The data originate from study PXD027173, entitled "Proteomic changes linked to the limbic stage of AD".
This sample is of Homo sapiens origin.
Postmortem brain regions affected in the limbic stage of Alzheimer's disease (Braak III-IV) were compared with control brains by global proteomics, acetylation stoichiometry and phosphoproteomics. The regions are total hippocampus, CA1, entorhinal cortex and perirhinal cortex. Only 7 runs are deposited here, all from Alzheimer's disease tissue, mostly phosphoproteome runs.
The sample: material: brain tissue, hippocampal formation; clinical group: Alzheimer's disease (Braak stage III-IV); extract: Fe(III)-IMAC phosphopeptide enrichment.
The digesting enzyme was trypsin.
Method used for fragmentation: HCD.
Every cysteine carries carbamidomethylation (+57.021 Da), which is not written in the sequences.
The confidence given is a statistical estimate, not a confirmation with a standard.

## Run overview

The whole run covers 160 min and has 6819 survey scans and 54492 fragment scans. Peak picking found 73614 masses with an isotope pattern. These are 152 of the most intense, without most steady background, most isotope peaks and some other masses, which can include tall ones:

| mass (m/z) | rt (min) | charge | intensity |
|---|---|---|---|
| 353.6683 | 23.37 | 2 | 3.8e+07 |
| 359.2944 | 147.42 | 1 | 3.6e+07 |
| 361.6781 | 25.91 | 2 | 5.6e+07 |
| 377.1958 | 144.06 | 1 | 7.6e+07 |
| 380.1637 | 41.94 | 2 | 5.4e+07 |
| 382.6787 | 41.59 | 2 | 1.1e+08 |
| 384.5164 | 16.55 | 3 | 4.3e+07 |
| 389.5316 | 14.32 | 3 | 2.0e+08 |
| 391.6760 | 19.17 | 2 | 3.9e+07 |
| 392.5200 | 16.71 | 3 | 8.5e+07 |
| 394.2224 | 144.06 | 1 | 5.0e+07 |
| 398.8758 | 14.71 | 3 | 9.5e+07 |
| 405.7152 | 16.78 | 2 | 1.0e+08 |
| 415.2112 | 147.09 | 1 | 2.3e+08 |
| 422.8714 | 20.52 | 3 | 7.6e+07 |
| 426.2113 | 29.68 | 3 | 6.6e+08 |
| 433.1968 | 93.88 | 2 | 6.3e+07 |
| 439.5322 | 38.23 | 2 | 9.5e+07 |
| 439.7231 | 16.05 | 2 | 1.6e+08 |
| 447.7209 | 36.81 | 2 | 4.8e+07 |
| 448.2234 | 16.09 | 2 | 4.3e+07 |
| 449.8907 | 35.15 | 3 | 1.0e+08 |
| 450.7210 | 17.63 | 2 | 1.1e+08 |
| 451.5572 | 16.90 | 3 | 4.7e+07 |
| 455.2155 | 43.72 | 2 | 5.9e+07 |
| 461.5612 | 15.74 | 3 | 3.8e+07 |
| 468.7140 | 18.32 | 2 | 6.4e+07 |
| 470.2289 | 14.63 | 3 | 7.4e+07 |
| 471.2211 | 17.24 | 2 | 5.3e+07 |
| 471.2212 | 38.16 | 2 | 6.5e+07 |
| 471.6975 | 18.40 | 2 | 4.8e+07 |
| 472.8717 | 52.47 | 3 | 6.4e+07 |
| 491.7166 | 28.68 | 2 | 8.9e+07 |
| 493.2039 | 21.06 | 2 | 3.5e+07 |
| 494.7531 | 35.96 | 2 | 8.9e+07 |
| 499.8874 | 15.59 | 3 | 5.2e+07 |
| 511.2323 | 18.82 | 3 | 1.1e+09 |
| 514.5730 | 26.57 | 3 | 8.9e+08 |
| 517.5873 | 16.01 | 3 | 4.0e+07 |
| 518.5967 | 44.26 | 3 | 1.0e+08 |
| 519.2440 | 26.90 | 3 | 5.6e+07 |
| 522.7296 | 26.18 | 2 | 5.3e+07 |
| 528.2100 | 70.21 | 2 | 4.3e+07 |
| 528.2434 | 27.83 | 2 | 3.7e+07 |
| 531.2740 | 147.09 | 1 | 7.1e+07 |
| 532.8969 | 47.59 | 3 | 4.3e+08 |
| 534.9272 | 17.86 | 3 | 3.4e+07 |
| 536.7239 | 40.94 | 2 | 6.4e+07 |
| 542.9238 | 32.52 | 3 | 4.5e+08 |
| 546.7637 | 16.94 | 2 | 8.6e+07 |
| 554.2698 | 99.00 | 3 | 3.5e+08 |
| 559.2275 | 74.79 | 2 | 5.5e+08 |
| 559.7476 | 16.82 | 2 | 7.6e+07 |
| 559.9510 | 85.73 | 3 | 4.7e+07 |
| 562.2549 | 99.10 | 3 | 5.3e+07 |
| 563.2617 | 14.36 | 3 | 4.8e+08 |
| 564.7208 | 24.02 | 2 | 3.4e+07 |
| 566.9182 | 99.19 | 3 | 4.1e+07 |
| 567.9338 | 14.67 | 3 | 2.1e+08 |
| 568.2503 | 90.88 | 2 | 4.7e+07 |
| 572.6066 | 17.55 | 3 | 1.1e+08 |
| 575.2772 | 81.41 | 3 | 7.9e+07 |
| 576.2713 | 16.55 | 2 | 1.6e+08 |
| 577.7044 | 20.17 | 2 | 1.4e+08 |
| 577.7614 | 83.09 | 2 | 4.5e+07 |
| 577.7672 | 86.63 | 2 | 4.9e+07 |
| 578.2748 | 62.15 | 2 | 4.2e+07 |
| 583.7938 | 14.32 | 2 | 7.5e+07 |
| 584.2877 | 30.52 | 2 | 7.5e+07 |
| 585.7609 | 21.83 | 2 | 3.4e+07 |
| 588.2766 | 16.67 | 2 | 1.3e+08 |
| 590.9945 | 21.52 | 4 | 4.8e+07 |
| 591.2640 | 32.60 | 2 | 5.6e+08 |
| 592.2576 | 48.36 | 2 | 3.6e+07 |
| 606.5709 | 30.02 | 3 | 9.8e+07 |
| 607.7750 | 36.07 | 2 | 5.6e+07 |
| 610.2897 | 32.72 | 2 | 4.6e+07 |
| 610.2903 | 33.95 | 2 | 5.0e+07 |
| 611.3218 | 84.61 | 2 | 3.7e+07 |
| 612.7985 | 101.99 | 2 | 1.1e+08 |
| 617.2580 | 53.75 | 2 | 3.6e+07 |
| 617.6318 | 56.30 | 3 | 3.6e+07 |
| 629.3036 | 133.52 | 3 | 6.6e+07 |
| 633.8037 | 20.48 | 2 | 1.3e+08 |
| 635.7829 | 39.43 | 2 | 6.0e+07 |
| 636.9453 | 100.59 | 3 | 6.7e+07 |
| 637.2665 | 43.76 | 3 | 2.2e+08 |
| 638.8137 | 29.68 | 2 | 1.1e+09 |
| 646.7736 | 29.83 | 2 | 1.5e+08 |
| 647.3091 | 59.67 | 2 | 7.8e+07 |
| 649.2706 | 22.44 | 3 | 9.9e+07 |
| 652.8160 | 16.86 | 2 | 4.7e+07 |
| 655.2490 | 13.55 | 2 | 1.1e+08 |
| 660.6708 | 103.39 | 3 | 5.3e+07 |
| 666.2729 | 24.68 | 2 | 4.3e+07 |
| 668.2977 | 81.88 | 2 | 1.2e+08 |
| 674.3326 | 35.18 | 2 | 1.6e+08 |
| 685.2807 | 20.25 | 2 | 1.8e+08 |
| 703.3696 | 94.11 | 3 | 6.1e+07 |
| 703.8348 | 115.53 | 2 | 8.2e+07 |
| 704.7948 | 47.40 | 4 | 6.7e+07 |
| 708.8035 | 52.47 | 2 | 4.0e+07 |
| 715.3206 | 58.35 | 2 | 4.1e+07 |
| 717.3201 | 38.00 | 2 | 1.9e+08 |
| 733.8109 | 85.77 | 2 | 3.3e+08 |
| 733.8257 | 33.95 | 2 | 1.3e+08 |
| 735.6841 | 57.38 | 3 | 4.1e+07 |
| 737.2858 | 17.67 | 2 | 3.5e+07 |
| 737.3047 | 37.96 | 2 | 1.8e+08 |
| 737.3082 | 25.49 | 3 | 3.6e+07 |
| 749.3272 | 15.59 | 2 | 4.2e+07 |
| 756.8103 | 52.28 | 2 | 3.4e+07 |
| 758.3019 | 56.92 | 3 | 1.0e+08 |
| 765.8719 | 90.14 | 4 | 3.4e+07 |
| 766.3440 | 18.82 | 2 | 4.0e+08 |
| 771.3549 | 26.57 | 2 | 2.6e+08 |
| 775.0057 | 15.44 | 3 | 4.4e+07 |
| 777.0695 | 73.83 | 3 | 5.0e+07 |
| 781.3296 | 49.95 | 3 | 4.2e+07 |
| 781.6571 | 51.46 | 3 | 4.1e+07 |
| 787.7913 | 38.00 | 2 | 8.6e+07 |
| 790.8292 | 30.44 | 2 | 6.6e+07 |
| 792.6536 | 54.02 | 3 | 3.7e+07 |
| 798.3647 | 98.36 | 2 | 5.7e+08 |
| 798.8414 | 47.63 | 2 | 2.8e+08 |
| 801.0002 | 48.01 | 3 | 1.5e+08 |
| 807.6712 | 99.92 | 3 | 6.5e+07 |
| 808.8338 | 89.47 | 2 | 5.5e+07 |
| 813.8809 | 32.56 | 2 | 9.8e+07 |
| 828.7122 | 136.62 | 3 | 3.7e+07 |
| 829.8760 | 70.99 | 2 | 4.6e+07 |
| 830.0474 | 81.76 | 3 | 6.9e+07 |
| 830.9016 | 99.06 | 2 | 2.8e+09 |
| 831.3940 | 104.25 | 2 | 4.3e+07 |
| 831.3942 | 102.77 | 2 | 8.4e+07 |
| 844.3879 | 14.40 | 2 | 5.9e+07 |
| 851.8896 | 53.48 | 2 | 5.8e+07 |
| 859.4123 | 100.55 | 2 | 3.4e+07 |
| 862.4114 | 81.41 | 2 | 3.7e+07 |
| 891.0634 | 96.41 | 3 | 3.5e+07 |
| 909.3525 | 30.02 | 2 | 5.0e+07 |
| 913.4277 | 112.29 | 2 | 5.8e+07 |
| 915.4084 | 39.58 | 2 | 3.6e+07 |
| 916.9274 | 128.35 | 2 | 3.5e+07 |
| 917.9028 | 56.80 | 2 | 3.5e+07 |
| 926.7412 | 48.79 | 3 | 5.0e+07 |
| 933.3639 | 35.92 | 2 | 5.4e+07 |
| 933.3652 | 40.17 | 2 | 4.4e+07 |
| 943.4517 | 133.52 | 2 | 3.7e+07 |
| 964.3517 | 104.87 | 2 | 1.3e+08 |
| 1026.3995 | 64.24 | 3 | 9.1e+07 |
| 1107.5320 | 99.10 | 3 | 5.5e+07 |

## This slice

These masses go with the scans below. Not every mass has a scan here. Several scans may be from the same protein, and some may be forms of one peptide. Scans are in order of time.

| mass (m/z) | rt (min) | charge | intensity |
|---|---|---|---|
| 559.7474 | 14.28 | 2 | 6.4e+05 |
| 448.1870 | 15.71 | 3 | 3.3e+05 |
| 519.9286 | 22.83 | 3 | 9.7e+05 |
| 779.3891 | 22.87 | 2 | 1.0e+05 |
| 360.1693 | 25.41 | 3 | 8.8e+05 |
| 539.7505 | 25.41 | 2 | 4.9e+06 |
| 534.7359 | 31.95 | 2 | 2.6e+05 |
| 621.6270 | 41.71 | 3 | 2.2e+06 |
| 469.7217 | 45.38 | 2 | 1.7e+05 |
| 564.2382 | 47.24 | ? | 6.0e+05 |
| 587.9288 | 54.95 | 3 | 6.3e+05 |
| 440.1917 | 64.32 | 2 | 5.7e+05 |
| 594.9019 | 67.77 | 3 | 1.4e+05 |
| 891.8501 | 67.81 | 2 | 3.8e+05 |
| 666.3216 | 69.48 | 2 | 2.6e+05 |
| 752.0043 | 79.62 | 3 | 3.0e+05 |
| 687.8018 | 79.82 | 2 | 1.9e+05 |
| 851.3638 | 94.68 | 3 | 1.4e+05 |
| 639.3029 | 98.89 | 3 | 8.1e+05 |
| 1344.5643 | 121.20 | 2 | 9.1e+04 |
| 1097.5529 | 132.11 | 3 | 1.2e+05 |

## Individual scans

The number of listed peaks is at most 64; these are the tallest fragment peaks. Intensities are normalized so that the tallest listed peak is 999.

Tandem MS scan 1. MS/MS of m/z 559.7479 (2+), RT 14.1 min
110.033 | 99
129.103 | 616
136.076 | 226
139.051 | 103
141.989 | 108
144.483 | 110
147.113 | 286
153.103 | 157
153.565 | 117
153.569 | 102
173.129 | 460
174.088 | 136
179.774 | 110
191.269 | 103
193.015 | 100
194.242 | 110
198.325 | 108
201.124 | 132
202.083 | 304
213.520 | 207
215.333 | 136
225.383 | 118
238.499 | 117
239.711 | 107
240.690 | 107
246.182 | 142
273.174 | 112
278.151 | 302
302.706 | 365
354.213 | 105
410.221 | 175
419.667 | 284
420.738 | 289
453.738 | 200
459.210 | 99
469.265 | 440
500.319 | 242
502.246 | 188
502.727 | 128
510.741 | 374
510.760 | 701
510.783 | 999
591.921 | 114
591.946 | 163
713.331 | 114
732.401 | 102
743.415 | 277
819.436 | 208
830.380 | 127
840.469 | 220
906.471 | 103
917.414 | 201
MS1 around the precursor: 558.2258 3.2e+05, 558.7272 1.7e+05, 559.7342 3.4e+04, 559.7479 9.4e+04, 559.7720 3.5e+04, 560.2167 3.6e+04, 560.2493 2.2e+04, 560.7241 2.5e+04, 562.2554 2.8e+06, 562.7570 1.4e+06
Peak annotations:
  147.113 y1 +K
  500.319 y4 +PQK
  830.380 y6 +YS(ph)
  917.414 y7 +S
  459.210 y7++
  502.727 y8++ +S
  202.083 b2 +NS
  129.103 y1-H2O
  732.401 y6-H3PO4
  819.436 y7-H3PO4
  410.221 y7-H3PO4++
  906.471 y8-H3PO4
  453.738 y8-H3PO4++
  174.088 a2
  510.760 p-H3PO4++
  354.213 int. PQK
  136.076 immonium Y
Assignment: NSSYS(ph)PQKK
Match confidence: high
Other candidates: none

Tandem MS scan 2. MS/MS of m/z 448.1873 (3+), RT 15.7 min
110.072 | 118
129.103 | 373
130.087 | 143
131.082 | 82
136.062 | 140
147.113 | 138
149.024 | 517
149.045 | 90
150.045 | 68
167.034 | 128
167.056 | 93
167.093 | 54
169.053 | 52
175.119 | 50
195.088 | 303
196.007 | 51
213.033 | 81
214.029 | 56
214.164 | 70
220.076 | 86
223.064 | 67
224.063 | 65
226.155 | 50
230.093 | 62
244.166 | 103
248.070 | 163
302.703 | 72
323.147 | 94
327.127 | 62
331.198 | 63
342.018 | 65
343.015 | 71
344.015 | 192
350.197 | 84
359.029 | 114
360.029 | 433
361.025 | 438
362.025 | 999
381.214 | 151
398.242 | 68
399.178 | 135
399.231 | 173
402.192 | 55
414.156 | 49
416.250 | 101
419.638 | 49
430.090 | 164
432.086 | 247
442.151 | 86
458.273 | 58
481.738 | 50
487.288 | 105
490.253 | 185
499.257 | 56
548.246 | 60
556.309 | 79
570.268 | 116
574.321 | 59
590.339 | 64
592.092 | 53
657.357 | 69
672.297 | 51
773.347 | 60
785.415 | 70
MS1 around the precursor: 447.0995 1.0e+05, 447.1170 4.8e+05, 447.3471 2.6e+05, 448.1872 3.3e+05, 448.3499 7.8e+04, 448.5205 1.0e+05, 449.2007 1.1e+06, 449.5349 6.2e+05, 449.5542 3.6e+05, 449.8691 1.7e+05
Peak annotations:
  147.113 y1 +K
  672.297 y6
  773.347 y7 +T
  548.246 y10++ +GHQ
  248.070 b2 +SC
  442.151 b4 +GH
  129.103 y1-H2O
  130.087 y1-NH3
  416.250 y4-H3PO4
  487.288 y5-H3PO4
  574.321 y6-H3PO4
  499.257 y10-H3PO4++
  327.127 b6-H2O++
  220.076 a2
  414.156 a4
  110.072 immonium H
Assignment: SCGHQTSAS(ph)SLK
Match confidence: low
Other candidates: SCGHQTSASS(ph)LK (very low); SCGHQTS(ph)ASSLK (very low)
Localization is not certain.

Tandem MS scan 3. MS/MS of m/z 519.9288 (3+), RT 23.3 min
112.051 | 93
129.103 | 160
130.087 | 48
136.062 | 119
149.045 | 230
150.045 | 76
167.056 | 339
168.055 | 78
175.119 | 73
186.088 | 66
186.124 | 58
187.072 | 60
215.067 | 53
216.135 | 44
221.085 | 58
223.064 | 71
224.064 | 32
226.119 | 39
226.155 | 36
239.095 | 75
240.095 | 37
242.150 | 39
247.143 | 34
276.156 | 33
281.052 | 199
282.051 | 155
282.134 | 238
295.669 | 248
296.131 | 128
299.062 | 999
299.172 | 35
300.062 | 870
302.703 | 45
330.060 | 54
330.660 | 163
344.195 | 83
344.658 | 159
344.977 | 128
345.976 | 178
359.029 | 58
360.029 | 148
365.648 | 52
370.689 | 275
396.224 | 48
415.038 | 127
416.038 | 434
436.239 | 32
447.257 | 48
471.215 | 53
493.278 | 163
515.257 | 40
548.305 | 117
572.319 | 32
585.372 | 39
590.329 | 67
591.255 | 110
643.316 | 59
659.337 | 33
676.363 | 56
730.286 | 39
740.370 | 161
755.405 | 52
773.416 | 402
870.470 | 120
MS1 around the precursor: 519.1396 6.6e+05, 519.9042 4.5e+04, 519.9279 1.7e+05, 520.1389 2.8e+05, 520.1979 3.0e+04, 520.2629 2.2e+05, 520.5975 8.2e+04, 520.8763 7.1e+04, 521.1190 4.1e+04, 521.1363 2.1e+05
Peak annotations:
  447.257 y4
  548.305 y5 +T
  676.363 y6 +Q
  773.416 y7 +P
  870.470 y8 +P
  216.135 b2 +SK
  591.255 b5 +T(ph)PP
  296.131 b5++
  344.658 b6++ +P
  129.103 y1-H2O
  130.087 y1-NH3
  659.337 y6-NH3
  755.405 y7-H2O
  299.172 b3-H3PO4
  396.224 b4-H3PO4
  493.278 b5-H3PO4
  247.143 b5-H3PO4++
  590.329 b6-H3PO4
  295.669 b6-H3PO4++
  344.195 b7-H3PO4++
Assignment: SKT(ph)PPPPPQTAQTK
Match confidence: fairly high
Other candidates: none

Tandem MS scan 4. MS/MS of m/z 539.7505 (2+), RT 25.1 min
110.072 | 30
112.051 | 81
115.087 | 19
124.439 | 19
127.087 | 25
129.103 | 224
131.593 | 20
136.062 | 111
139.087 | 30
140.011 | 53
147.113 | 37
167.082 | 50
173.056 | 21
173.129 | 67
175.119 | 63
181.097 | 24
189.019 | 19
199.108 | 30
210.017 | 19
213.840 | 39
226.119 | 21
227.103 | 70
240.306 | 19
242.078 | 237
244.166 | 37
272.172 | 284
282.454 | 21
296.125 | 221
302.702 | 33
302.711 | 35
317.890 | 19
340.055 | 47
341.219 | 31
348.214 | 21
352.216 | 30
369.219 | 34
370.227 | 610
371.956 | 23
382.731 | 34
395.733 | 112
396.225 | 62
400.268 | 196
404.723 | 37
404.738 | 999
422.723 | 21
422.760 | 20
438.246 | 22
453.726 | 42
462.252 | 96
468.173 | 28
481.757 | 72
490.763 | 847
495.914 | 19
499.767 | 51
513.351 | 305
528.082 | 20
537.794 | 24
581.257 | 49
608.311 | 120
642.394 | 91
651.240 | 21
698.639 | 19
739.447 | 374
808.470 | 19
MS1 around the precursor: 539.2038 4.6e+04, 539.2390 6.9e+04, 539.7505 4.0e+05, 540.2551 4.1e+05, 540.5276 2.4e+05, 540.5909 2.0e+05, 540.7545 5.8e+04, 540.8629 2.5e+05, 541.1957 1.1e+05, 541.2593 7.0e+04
Peak annotations:
  175.119 y1 +R
  272.172 y2 +P
  400.268 y3 +K
  513.351 y4 +L
  642.394 y5 +E
  739.447 y6 +P
  370.227 y6++
  453.726 y7++ +S(ph)
  173.056 b2 +GD
  340.055 b3 +S(ph)
  808.470 y7-H3PO4
  404.738 y7-H3PO4++
  462.252 y8-H3PO4++
  242.078 b3-H3PO4
  468.173 b5-H3PO4
  581.257 b6-H3PO4
  490.763 p-H3PO4++
  199.108 int. PE-CO
  227.103 int. PE
Assignment: GDS(ph)PELKPR
Match confidence: high
Other candidates: none

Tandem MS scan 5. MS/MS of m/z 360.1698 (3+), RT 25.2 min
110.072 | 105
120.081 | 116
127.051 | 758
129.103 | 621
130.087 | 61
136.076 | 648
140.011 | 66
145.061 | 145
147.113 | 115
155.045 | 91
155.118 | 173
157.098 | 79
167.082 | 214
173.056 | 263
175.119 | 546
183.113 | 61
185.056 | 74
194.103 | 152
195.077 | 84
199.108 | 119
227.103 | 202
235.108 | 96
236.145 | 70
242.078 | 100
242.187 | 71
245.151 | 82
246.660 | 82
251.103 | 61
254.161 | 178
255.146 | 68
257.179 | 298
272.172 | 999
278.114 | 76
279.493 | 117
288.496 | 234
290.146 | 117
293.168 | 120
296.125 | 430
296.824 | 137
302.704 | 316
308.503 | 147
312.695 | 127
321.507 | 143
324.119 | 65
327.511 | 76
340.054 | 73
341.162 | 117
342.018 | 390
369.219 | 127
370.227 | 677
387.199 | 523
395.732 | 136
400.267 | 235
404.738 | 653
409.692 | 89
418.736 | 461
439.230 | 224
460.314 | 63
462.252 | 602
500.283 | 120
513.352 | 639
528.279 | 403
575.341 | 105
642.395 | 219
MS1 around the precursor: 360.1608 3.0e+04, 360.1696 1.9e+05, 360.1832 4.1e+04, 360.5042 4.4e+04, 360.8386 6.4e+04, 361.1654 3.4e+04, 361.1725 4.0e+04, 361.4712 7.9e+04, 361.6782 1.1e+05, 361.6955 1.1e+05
Same neutral mass as scan 4, at another charge and at about the same time. The peaks in common include scan 4's b2, b3, y1, y2, y3, y4, y5 and y6++.
Peak annotations:
  175.119 y1 +R
  272.172 y2 +P
  400.267 y3 +K
  513.352 y4 +L
  257.179 y4++
  642.395 y5 +E
  370.227 y6++ +P
  341.162 y8+++ +DS(ph)
  173.056 b2 +GD
  340.054 b3 +S(ph)
  254.161 y2-H2O
  255.146 y2-NH3
  312.695 y5-H2O++
  404.738 y7-H3PO4++
  462.252 y8-H3PO4++
  155.045 b2-H2O
  242.078 b3-H3PO4
  145.061 a2
  327.511 p-H3PO4+++
Assignment: GDS(ph)PELKPR
Match confidence: high
Other candidates: none

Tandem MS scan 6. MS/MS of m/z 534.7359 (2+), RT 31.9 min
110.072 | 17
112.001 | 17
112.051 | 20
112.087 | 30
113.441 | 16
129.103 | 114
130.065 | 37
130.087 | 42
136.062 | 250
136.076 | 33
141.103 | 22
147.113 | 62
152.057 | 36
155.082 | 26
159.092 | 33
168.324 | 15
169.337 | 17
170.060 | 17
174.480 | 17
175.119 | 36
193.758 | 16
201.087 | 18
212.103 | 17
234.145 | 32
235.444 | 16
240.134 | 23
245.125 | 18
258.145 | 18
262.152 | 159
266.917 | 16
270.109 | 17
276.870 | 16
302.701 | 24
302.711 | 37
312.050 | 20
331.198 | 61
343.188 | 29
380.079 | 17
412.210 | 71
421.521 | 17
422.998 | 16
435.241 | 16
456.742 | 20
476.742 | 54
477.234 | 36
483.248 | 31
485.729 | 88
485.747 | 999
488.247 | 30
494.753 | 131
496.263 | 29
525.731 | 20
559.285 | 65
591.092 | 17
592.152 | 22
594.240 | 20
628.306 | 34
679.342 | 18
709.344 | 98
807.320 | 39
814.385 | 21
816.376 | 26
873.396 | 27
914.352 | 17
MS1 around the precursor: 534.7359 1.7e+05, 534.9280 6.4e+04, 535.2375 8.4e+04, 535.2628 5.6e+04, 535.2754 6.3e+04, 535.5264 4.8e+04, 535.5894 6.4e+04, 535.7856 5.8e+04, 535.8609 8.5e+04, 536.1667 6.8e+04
Peak annotations:
  175.119 y1 +R
  262.152 y2 +S
  488.247 y4 +PE
  559.285 y5 +A
  343.188 b2 +RW
  807.320 b6
  245.125 y2-NH3
  628.306 y6-H3PO4
  814.385 y7-H3PO4
  412.210 b3-H3PO4
  483.248 b4-H3PO4
  709.344 b6-H3PO4
  485.747 p-H3PO4++
  525.731 p-H2O++
  112.087 immonium R-NH3
  159.092 immonium W
Assignment: RWS(ph)APESR
Match confidence: high
Other candidates: none

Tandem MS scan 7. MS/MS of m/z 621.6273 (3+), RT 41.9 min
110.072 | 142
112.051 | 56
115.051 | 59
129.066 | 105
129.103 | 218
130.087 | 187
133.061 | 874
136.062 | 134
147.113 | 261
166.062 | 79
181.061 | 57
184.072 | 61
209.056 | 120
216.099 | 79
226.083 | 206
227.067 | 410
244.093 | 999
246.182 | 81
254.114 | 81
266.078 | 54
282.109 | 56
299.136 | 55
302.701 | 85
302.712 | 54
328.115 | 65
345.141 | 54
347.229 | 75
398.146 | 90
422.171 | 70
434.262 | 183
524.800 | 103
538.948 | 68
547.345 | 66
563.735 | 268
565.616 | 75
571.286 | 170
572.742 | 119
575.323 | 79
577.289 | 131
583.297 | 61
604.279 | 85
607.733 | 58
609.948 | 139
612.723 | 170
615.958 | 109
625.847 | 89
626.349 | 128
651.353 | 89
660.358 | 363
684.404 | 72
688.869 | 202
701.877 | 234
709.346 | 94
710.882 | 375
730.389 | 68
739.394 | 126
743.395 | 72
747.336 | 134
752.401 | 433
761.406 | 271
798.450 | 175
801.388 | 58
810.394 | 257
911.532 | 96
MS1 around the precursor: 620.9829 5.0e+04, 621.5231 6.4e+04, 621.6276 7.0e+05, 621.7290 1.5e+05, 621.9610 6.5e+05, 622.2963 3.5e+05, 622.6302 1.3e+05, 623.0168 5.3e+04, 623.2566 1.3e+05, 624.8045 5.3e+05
Peak annotations:
  147.113 y1 +K
  246.182 y2 +V
  347.229 y3 +T
  434.262 y4 +S
  547.345 y5 +I
  684.404 y6 +H
  798.450 y7 +N
  911.532 y8 +I
  524.800 y9++ +H
  575.323 y10++ +T
  625.847 y11++ +T
  709.346 y12++ +S(ph)
  810.394 y14++ +TT
  244.093 b2 +DQ
  345.141 b3 +T
  129.103 y1-H2O
  130.087 y1-NH3
  660.358 y12-H3PO4++
  710.882 y13-H3PO4++
  761.406 y14-H3PO4++
  801.388 y14-H2O++
  226.083 b2-H2O
  227.067 b2-NH3
  328.115 b3-NH3
  216.099 a2
  615.958 p-NH3+++
  110.072 immonium H
  626.349 y11++ isotope
Assignment: DQTTS(ph)TTHINHISTVK
Match confidence: fairly high
Other candidates: none

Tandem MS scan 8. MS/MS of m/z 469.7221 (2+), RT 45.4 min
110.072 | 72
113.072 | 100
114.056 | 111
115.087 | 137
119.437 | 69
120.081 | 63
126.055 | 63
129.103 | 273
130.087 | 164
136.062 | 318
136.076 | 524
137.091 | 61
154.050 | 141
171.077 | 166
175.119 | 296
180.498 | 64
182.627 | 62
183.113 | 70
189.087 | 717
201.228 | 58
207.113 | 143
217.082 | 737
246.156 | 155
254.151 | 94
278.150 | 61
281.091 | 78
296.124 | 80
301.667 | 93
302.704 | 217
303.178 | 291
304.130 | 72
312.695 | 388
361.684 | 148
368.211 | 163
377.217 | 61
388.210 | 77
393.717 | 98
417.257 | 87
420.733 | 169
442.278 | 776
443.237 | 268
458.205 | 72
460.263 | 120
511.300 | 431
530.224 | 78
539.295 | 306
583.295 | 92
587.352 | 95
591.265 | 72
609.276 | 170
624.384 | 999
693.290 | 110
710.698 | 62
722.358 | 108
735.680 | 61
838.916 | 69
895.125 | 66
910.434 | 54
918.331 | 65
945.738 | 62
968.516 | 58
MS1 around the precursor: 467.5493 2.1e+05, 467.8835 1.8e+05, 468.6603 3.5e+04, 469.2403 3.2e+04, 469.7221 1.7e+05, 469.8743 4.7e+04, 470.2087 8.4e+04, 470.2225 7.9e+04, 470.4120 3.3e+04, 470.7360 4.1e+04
Peak annotations:
  175.119 y1 +R
  246.156 y2 +A
  442.278 y4 +PV
  609.276 y5 +S(ph)
  722.358 y6 +L
  361.684 y6++
  217.082 b2 +SE
  693.290 b6
  511.300 y5-H3PO4
  591.265 y5-H2O
  624.384 y6-H3PO4
  312.695 y6-H3PO4++
  377.217 y7-H3PO4++
  189.087 a2
  420.733 p-H3PO4++
  281.091 int. LS(ph)
Assignment: SELS(ph)PVAR
Match confidence: high
Other candidates: none

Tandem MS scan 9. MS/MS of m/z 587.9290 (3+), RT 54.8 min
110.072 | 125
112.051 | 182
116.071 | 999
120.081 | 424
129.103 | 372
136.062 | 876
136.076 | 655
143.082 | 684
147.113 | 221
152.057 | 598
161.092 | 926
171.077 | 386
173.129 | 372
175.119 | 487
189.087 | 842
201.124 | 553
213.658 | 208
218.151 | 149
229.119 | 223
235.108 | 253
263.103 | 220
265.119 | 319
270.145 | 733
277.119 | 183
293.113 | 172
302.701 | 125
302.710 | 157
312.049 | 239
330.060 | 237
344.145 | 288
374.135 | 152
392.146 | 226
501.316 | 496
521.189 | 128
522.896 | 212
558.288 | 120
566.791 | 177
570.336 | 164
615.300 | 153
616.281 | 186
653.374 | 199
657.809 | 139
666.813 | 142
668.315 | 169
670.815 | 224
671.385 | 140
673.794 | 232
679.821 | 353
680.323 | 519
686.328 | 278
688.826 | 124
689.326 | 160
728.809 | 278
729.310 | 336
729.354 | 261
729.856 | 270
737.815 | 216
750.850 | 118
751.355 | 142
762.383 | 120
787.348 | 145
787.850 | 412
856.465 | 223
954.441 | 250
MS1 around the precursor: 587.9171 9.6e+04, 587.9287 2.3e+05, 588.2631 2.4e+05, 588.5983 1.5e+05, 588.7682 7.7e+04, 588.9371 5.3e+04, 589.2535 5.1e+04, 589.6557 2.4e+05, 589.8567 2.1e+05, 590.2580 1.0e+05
Peak annotations:
  175.119 y1 +R
  501.316 y4 +PTK
  668.315 y5 +S(ph)
  954.441 y8 +ANT
  737.815 y12++
  787.348 y13++ +V
  189.087 b2 +ST
  570.336 y5-H3PO4
  671.385 y6-H3PO4
  751.355 y6-H2O
  856.465 y8-H3PO4
  566.791 y10-H3PO4++
  688.826 y12-H3PO4++
  728.809 y12-H2O++
  171.077 b2-H2O
  270.145 b3-H2O
  161.092 a2
  344.145 int. VED
  374.135 int. EDF-H2O
  392.146 int. EDF
  521.189 int. EDFE
  120.081 immonium F
  689.326 y12-H3PO4++ isotope
  729.310 y12-H2O++ isotope
Assignment: STVEDFEANTS(ph)PTKR
Match confidence: high
Other candidates: none

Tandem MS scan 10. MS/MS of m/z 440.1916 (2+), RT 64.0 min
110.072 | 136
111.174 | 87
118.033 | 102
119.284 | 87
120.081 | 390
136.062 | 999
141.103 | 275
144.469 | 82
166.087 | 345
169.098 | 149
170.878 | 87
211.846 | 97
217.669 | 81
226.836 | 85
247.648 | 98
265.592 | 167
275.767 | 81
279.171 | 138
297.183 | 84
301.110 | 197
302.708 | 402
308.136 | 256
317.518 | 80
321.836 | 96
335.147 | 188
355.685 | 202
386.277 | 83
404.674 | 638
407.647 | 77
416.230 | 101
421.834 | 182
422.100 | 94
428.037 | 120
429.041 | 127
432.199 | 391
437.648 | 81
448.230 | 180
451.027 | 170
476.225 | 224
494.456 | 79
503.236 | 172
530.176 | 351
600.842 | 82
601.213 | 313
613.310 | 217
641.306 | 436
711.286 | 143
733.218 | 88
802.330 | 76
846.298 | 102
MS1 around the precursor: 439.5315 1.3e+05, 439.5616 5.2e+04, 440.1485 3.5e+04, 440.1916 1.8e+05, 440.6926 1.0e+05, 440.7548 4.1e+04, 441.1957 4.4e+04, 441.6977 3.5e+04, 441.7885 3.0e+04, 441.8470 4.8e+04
Peak annotations:
  416.230 y4
  711.286 y6 +S(ph)Q
  404.674 y7++ +P
  169.098 b2 +AP
  613.310 y6-H3PO4
  355.685 y7-H3PO4++
  141.103 a2
Assignment: APS(ph)QSGPR
Match confidence: very low
Other candidates: APSQS(ph)GPR (very low)
Localization is not certain.

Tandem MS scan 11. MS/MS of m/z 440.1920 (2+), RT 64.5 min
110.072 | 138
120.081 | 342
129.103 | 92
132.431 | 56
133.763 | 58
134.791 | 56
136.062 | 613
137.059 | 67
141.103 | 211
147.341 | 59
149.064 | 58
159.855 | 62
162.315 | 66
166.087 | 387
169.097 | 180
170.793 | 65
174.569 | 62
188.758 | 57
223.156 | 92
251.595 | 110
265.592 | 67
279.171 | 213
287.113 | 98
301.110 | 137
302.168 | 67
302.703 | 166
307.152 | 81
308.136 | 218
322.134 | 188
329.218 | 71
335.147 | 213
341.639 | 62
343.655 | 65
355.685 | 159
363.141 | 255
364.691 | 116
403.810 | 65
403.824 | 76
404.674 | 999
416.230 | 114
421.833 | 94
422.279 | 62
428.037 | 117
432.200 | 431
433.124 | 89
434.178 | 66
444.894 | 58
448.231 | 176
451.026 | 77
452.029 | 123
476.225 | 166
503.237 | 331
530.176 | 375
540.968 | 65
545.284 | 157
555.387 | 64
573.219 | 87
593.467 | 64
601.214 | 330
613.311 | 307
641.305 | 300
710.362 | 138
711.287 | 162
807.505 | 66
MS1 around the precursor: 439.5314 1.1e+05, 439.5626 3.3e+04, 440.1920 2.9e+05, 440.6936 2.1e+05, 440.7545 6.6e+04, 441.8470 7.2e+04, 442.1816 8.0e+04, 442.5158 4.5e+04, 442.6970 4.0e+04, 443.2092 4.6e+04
Peak annotations: no assignments
Assignment: unidentified

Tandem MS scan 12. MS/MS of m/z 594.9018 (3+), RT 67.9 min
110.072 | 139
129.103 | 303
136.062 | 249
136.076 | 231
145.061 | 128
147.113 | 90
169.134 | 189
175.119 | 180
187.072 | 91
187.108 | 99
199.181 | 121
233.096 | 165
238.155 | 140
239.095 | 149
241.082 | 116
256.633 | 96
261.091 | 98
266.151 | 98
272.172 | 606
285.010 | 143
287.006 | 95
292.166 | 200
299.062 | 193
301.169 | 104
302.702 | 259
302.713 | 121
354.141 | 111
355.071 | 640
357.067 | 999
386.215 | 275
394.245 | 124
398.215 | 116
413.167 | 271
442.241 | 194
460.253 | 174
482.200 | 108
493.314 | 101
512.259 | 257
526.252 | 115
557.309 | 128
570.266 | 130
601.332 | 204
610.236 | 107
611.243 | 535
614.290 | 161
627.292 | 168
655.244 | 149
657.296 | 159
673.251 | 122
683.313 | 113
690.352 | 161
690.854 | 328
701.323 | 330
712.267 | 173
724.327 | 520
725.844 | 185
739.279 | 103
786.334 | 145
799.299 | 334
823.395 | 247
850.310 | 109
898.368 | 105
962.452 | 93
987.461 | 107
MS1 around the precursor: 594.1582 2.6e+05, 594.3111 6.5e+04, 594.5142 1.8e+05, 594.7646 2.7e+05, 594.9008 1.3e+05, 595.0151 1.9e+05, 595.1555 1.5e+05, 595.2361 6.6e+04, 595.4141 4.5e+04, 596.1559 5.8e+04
Peak annotations:
  175.119 y1 +R
  386.215 y4 +PGG
  610.236 y6 +GS(ph)
  739.279 y7 +E
  261.091 b2 +ME
  673.251 b6
  786.334 b7 +L
  512.259 y6-H3PO4
  256.633 y6-H3PO4++
  850.310 y8-H2O
  611.243 y11-H2O++
  655.244 b6-H2O
  233.096 a2
Assignment: MEPGEELEEEGS(ph)PGGR
Match confidence: fairly high
Other candidates: none

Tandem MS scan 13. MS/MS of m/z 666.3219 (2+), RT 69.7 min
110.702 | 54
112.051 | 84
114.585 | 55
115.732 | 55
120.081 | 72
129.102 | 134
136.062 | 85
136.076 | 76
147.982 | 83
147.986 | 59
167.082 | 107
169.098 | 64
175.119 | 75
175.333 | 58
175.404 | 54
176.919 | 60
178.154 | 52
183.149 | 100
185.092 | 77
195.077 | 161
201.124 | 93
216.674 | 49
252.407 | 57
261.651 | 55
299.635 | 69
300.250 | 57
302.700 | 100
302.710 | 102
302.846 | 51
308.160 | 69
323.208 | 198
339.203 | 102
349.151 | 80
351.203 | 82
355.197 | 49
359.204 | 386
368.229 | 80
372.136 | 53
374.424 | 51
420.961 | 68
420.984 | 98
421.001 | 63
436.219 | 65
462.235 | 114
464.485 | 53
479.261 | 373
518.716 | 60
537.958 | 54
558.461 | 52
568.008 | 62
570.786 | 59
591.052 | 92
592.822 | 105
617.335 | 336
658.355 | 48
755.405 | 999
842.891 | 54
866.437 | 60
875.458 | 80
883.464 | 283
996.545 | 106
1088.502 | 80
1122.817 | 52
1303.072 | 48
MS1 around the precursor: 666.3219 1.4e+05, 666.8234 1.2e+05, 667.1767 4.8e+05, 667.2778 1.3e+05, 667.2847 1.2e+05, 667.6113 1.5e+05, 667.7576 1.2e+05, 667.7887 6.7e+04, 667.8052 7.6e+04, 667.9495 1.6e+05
Peak annotations:
  175.119 y1 +R
  359.204 y3 +PS
  658.355 y6 +ALD
  755.405 y7 +P
  883.464 y8 +Q
  996.545 y9 +I
  866.437 y8-NH3
  351.203 b4-H3PO4
  479.261 b5-H3PO4
  875.458 b9-H3PO4
  617.335 p-H3PO4++
  167.082 int. PS-H2O
  169.098 int. PA
  185.092 int. PS
  339.203 int. PIQ
Assignment: AS(ph)PIQPALDPSR
Match confidence: high
Other candidates: none

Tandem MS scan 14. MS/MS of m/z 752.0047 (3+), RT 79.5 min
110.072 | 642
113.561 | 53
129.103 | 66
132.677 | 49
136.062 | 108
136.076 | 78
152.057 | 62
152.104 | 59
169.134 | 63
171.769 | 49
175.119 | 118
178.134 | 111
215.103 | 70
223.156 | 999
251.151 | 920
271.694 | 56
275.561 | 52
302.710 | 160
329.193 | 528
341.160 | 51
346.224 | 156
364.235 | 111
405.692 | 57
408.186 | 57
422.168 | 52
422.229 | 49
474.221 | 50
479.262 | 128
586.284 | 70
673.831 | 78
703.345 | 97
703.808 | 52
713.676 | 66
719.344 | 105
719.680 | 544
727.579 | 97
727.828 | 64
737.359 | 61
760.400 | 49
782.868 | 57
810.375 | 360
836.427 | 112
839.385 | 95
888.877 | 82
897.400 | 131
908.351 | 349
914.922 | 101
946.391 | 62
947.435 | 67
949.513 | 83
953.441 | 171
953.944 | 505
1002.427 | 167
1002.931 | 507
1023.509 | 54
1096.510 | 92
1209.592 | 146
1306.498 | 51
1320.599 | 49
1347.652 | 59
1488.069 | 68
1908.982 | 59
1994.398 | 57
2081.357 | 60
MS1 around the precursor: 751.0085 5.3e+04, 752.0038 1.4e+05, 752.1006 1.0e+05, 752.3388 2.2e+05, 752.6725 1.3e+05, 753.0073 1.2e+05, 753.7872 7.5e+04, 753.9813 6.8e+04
Peak annotations:
  175.119 y1 +R
  329.193 y3 +PG
  908.351 y8
  1002.427 y19++
  251.151 b2 +HI
  364.235 b3 +L
  479.262 b4 +D
  737.359 b8
  836.427 b9 +V
  949.513 b10 +I
  1209.592 b12 +ME
  673.831 b13++ +H
  810.375 y8-H3PO4
  405.692 y8-H3PO4++
  947.435 y9-H3PO4
  474.221 y9-H3PO4++
  1320.599 y12-H3PO4
  839.385 y17-H3PO4++
  953.441 y19-H3PO4++
  346.224 b3-H2O
  1002.931 b19-H2O++
  223.156 a2
  719.344 p-H3PO4+++
  110.072 immonium H
Assignment: HILDGGSGVIMEHPGEES(ph)PGR
Match confidence: high
Other candidates: none

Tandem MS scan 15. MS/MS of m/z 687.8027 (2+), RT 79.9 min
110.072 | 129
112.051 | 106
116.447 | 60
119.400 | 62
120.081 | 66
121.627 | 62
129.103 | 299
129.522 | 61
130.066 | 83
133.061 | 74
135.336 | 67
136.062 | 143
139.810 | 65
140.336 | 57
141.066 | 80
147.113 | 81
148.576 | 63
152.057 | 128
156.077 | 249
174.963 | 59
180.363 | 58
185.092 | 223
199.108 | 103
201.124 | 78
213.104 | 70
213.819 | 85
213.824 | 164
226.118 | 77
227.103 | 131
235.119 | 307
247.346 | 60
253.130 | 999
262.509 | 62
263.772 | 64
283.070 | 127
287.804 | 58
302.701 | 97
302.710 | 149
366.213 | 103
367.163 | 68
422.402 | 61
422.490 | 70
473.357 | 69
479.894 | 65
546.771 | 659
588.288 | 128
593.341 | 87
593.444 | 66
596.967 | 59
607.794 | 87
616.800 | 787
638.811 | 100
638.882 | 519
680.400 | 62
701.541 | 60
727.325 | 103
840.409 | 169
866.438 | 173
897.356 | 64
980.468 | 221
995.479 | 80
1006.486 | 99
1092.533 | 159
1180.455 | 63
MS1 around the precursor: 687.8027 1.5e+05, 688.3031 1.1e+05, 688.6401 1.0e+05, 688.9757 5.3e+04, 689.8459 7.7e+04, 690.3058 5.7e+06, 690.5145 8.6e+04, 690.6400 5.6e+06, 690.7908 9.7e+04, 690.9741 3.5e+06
Peak annotations:
  156.077 y1 +H
  253.130 y2 +P
  366.213 y3 +I
  593.341 y5 +LN
  866.438 y8 +GSE
  995.479 y9 +E
  1092.533 y10 +P
  546.771 y10++
  283.070 b2 +TT(ph)
  235.119 y2-H2O
  588.288 y11-H3PO4++
  185.092 b2-H3PO4
  638.811 p-H3PO4++
  110.072 immonium H
Assignment: TT(ph)PEGSELNIPH
Match confidence: fairly high
Other candidates: none

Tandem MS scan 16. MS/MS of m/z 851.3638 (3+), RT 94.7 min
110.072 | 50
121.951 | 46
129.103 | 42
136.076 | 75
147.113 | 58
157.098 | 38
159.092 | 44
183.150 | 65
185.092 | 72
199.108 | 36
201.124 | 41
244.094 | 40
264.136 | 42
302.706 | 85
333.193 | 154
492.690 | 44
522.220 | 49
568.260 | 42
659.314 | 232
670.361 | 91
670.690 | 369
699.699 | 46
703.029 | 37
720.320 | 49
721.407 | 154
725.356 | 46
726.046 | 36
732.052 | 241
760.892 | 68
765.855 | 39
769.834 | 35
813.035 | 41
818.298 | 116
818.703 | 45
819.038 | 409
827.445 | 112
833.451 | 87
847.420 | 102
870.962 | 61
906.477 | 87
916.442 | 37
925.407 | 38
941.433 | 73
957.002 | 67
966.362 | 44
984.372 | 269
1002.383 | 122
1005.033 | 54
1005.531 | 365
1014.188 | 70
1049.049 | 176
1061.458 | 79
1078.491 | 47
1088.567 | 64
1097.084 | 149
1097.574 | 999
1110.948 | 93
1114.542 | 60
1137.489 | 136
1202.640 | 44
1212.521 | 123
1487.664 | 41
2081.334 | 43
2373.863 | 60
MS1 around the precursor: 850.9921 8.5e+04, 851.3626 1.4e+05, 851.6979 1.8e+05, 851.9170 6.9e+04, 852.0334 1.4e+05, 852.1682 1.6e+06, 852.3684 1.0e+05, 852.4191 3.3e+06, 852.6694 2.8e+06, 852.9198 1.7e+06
Peak annotations:
  147.113 y1 +K
  333.193 y2 +W
  925.407 y7
  1137.489 y9 +PD
  725.356 b6
  941.433 b8 +SE
  1078.491 b9 +H
  568.260 b10++ +G
  129.103 y1-H2O
  1061.458 b9-NH3
  659.314 b12-H3PO4++
  201.124 a2
  818.703 p-H3PO4+++
  110.072 immonium H
  159.092 immonium W
Assignment: DIQRPDSEHGLS(ph)PDSENFDWK
Match confidence: fairly high
Other candidates: none

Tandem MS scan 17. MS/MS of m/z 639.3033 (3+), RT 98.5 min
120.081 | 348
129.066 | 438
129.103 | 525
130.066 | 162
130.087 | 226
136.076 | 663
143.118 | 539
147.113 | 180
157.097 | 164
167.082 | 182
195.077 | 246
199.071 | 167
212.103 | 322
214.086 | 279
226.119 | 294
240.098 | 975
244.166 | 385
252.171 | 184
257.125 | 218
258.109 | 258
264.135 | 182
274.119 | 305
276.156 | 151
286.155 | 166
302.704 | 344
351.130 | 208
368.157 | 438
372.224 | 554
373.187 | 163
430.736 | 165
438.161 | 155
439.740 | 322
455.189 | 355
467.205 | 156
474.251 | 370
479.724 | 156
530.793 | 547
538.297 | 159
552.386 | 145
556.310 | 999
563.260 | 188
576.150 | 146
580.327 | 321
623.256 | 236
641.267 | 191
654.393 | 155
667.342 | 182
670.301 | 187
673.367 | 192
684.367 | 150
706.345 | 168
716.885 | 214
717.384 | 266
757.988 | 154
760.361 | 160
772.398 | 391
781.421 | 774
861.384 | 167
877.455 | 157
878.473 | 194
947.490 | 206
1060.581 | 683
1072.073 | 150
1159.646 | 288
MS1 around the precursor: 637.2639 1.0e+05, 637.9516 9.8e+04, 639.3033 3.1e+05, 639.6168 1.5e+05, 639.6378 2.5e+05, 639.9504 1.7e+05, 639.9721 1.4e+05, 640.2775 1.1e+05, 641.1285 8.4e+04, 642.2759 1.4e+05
Peak annotations:
  147.113 y1 +K
  372.224 y3 +PQ
  556.310 y5 +PS
  684.367 y6 +Q
  781.421 y7 +P
  878.473 y8 +P
  439.740 y8++
  258.109 b2 +EQ
  129.103 y1-H2O
  130.087 y1-NH3
  538.297 y5-H2O
  667.342 y6-NH3
  430.736 y8-H2O++
  947.490 y9-H3PO4
  474.251 y9-H3PO4++
  1060.581 y10-H3PO4
  530.793 y10-H3PO4++
  1159.646 y11-H3PO4
  580.327 y11-H3PO4++
  673.367 y12-H3PO4++
  716.885 y13-H3PO4++
  240.098 b2-H2O
  368.157 b3-H2O
  455.189 b4-H2O
  641.267 b5-H2O
  226.119 int. PQ
  257.125 int. QQ
  274.119 int. SW
  286.155 int. WV
  373.187 int. SWV
  717.384 y13-H3PO4++ isotope
Assignment: EQQSWVIS(ph)PPQPSPQK
Match confidence: high
Other candidates: none

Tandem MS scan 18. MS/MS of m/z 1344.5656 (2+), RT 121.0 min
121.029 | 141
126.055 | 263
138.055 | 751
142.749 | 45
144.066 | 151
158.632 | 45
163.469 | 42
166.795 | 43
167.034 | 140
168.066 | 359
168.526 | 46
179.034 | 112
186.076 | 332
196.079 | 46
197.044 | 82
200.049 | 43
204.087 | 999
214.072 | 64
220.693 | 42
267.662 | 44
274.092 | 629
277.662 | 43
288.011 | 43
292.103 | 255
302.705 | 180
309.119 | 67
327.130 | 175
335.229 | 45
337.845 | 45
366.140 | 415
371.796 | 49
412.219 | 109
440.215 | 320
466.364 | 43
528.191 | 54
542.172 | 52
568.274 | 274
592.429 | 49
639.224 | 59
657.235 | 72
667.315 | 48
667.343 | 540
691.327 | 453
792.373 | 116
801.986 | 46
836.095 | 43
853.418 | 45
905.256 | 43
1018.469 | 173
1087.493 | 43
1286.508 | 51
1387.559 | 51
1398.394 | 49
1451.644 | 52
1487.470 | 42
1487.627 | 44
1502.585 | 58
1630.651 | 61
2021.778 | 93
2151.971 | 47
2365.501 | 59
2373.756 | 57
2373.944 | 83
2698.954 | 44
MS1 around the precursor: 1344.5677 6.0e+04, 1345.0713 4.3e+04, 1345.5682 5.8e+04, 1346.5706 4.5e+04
Peak annotations:
  691.327 y7
  792.373 y8 +T
  1018.469 y10 +PE
  1286.508 y12 +TS(ph)
  1387.559 y13 +T
  1502.585 y14 +D
  1630.651 y16 +GA
  2021.778 y19 +FED
  327.130 b3 +(pyro)-QSQ
  440.215 b4 +I
  568.274 b5 +Q
  667.343 b6 +V
  1087.493 y11-H3PO4
  309.119 b3-H2O
  412.219 a4
Assignment: (pyro)-QSQIQVFEDGADTTS(ph)PETPDSSASK
Match confidence: fairly high
Other candidates: none

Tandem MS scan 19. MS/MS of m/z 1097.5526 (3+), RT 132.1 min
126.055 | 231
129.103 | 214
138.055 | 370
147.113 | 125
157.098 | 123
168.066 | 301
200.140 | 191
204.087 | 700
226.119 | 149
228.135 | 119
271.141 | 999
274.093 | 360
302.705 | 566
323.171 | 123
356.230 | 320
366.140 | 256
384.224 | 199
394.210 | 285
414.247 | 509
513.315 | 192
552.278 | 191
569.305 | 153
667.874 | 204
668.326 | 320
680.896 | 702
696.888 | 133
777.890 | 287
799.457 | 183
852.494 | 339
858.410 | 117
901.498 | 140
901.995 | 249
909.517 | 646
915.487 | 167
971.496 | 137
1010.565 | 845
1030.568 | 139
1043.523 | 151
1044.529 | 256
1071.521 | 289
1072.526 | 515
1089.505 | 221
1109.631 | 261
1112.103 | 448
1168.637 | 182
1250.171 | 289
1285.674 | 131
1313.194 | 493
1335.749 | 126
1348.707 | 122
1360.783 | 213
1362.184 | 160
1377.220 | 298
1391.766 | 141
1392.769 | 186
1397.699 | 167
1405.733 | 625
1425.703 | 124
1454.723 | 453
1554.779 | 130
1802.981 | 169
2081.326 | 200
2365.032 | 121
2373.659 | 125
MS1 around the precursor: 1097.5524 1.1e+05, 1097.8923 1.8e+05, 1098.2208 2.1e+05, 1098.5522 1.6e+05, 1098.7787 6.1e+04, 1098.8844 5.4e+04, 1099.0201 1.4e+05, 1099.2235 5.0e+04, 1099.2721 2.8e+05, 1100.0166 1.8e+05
Peak annotations:
  414.247 y4
  513.315 y5 +V
  852.494 y8 +PIE
  909.517 y9 +G
  1010.565 y10 +T
  1109.631 y11 +V
  667.874 y13++ +PQ
  1391.766 y14 +G
  901.498 y18++
  1425.703 y27++
  157.098 b2 +GV
  271.141 b3 +N
  384.224 b4 +I
  569.305 b7 +GGA
  552.278 b7-NH3
  858.410 b10-H3PO4
  971.496 b11-H3PO4
  129.103 a2
  356.230 a4
  228.135 int. IGG
  901.995 y18++ isotope
  1392.769 y14 isotope
Assignment: GVNIGGAGS(ph)YIYEKPLAEGPQVTGPIEVPAAR
Match confidence: medium
Other candidates: GVNIGGAGSYIY(ph)EKPLAEGPQVTGPIEVPAAR (very low)
Localization is not certain.

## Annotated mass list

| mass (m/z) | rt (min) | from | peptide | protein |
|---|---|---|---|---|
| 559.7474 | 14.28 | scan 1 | NSSYS(ph)PQKK | FAM171B |
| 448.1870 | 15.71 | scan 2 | SCGHQTSAS(ph)SLK (site uncertain) | RRAGC |
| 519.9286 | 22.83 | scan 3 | SKT(ph)PPPPPQTAQTK | APC |
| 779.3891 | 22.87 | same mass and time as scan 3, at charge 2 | SKT(ph)PPPPPQTAQTK | APC |
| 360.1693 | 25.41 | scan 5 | GDS(ph)PELKPR | DAB2IP |
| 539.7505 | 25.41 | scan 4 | GDS(ph)PELKPR | DAB2IP |
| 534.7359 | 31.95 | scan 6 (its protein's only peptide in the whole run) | RWS(ph)APESR | ATXN1 (rests on one peptide) |
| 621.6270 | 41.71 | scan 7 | DQTTS(ph)TTHINHISTVK | FAM171B |
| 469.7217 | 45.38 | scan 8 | SELS(ph)PVAR | APC |
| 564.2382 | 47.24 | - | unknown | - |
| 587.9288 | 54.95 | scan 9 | STVEDFEANTS(ph)PTKR | FAM171B |
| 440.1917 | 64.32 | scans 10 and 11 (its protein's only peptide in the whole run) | APS(ph)QSGPR (only a guess) | SATL1, if the peptide is right (rests on one peptide) |
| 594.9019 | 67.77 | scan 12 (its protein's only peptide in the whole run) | MEPGEELEEEGS(ph)PGGR | C11orf68 (rests on one peptide) |
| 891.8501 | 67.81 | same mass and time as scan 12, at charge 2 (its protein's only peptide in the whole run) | MEPGEELEEEGS(ph)PGGR | C11orf68 (rests on one peptide) |
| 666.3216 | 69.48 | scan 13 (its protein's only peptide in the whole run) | AS(ph)PIQPALDPSR | S1PR3 (rests on one peptide) |
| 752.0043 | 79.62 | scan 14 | HILDGGSGVIMEHPGEES(ph)PGR | FAM171B |
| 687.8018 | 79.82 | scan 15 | TT(ph)PEGSELNIPH | CAMSAP2 |
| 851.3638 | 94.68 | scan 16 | DIQRPDSEHGLS(ph)PDSENFDWK | APC |
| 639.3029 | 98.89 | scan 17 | EQQSWVIS(ph)PPQPSPQK | CAMSAP2 |
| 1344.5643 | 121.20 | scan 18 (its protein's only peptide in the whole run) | (pyro)-QSQIQVFEDGADTTS(ph)PETPDSSASK | DCTN1 (rests on one peptide) |
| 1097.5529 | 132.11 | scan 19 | GVNIGGAGS(ph)YIYEKPLAEGPQVTGPIEVPAAR (site uncertain) | CRIP2 |

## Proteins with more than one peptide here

- Scans 1, 7, 9 and 14: 4 peptides of Protein FAM171B (FAM171B, Q6P995). These scans cover residues 401-416, 432-440, 762-782 and 784-798 of its 826 residues.
- Scans 3, 8 and 16: 3 peptides of Adenomatous polyposis coli protein (APC, P25054). These scans cover residues 1436-1449, 2082-2102 and 2280-2287 of its 2843 residues.
- Scans 15 and 17: 2 peptides of Calmodulin-regulated spectrin-associated protein 2 (CAMSAP2, Q08AD1). These scans cover residues 723-734 and 924-939 of its 1489 residues.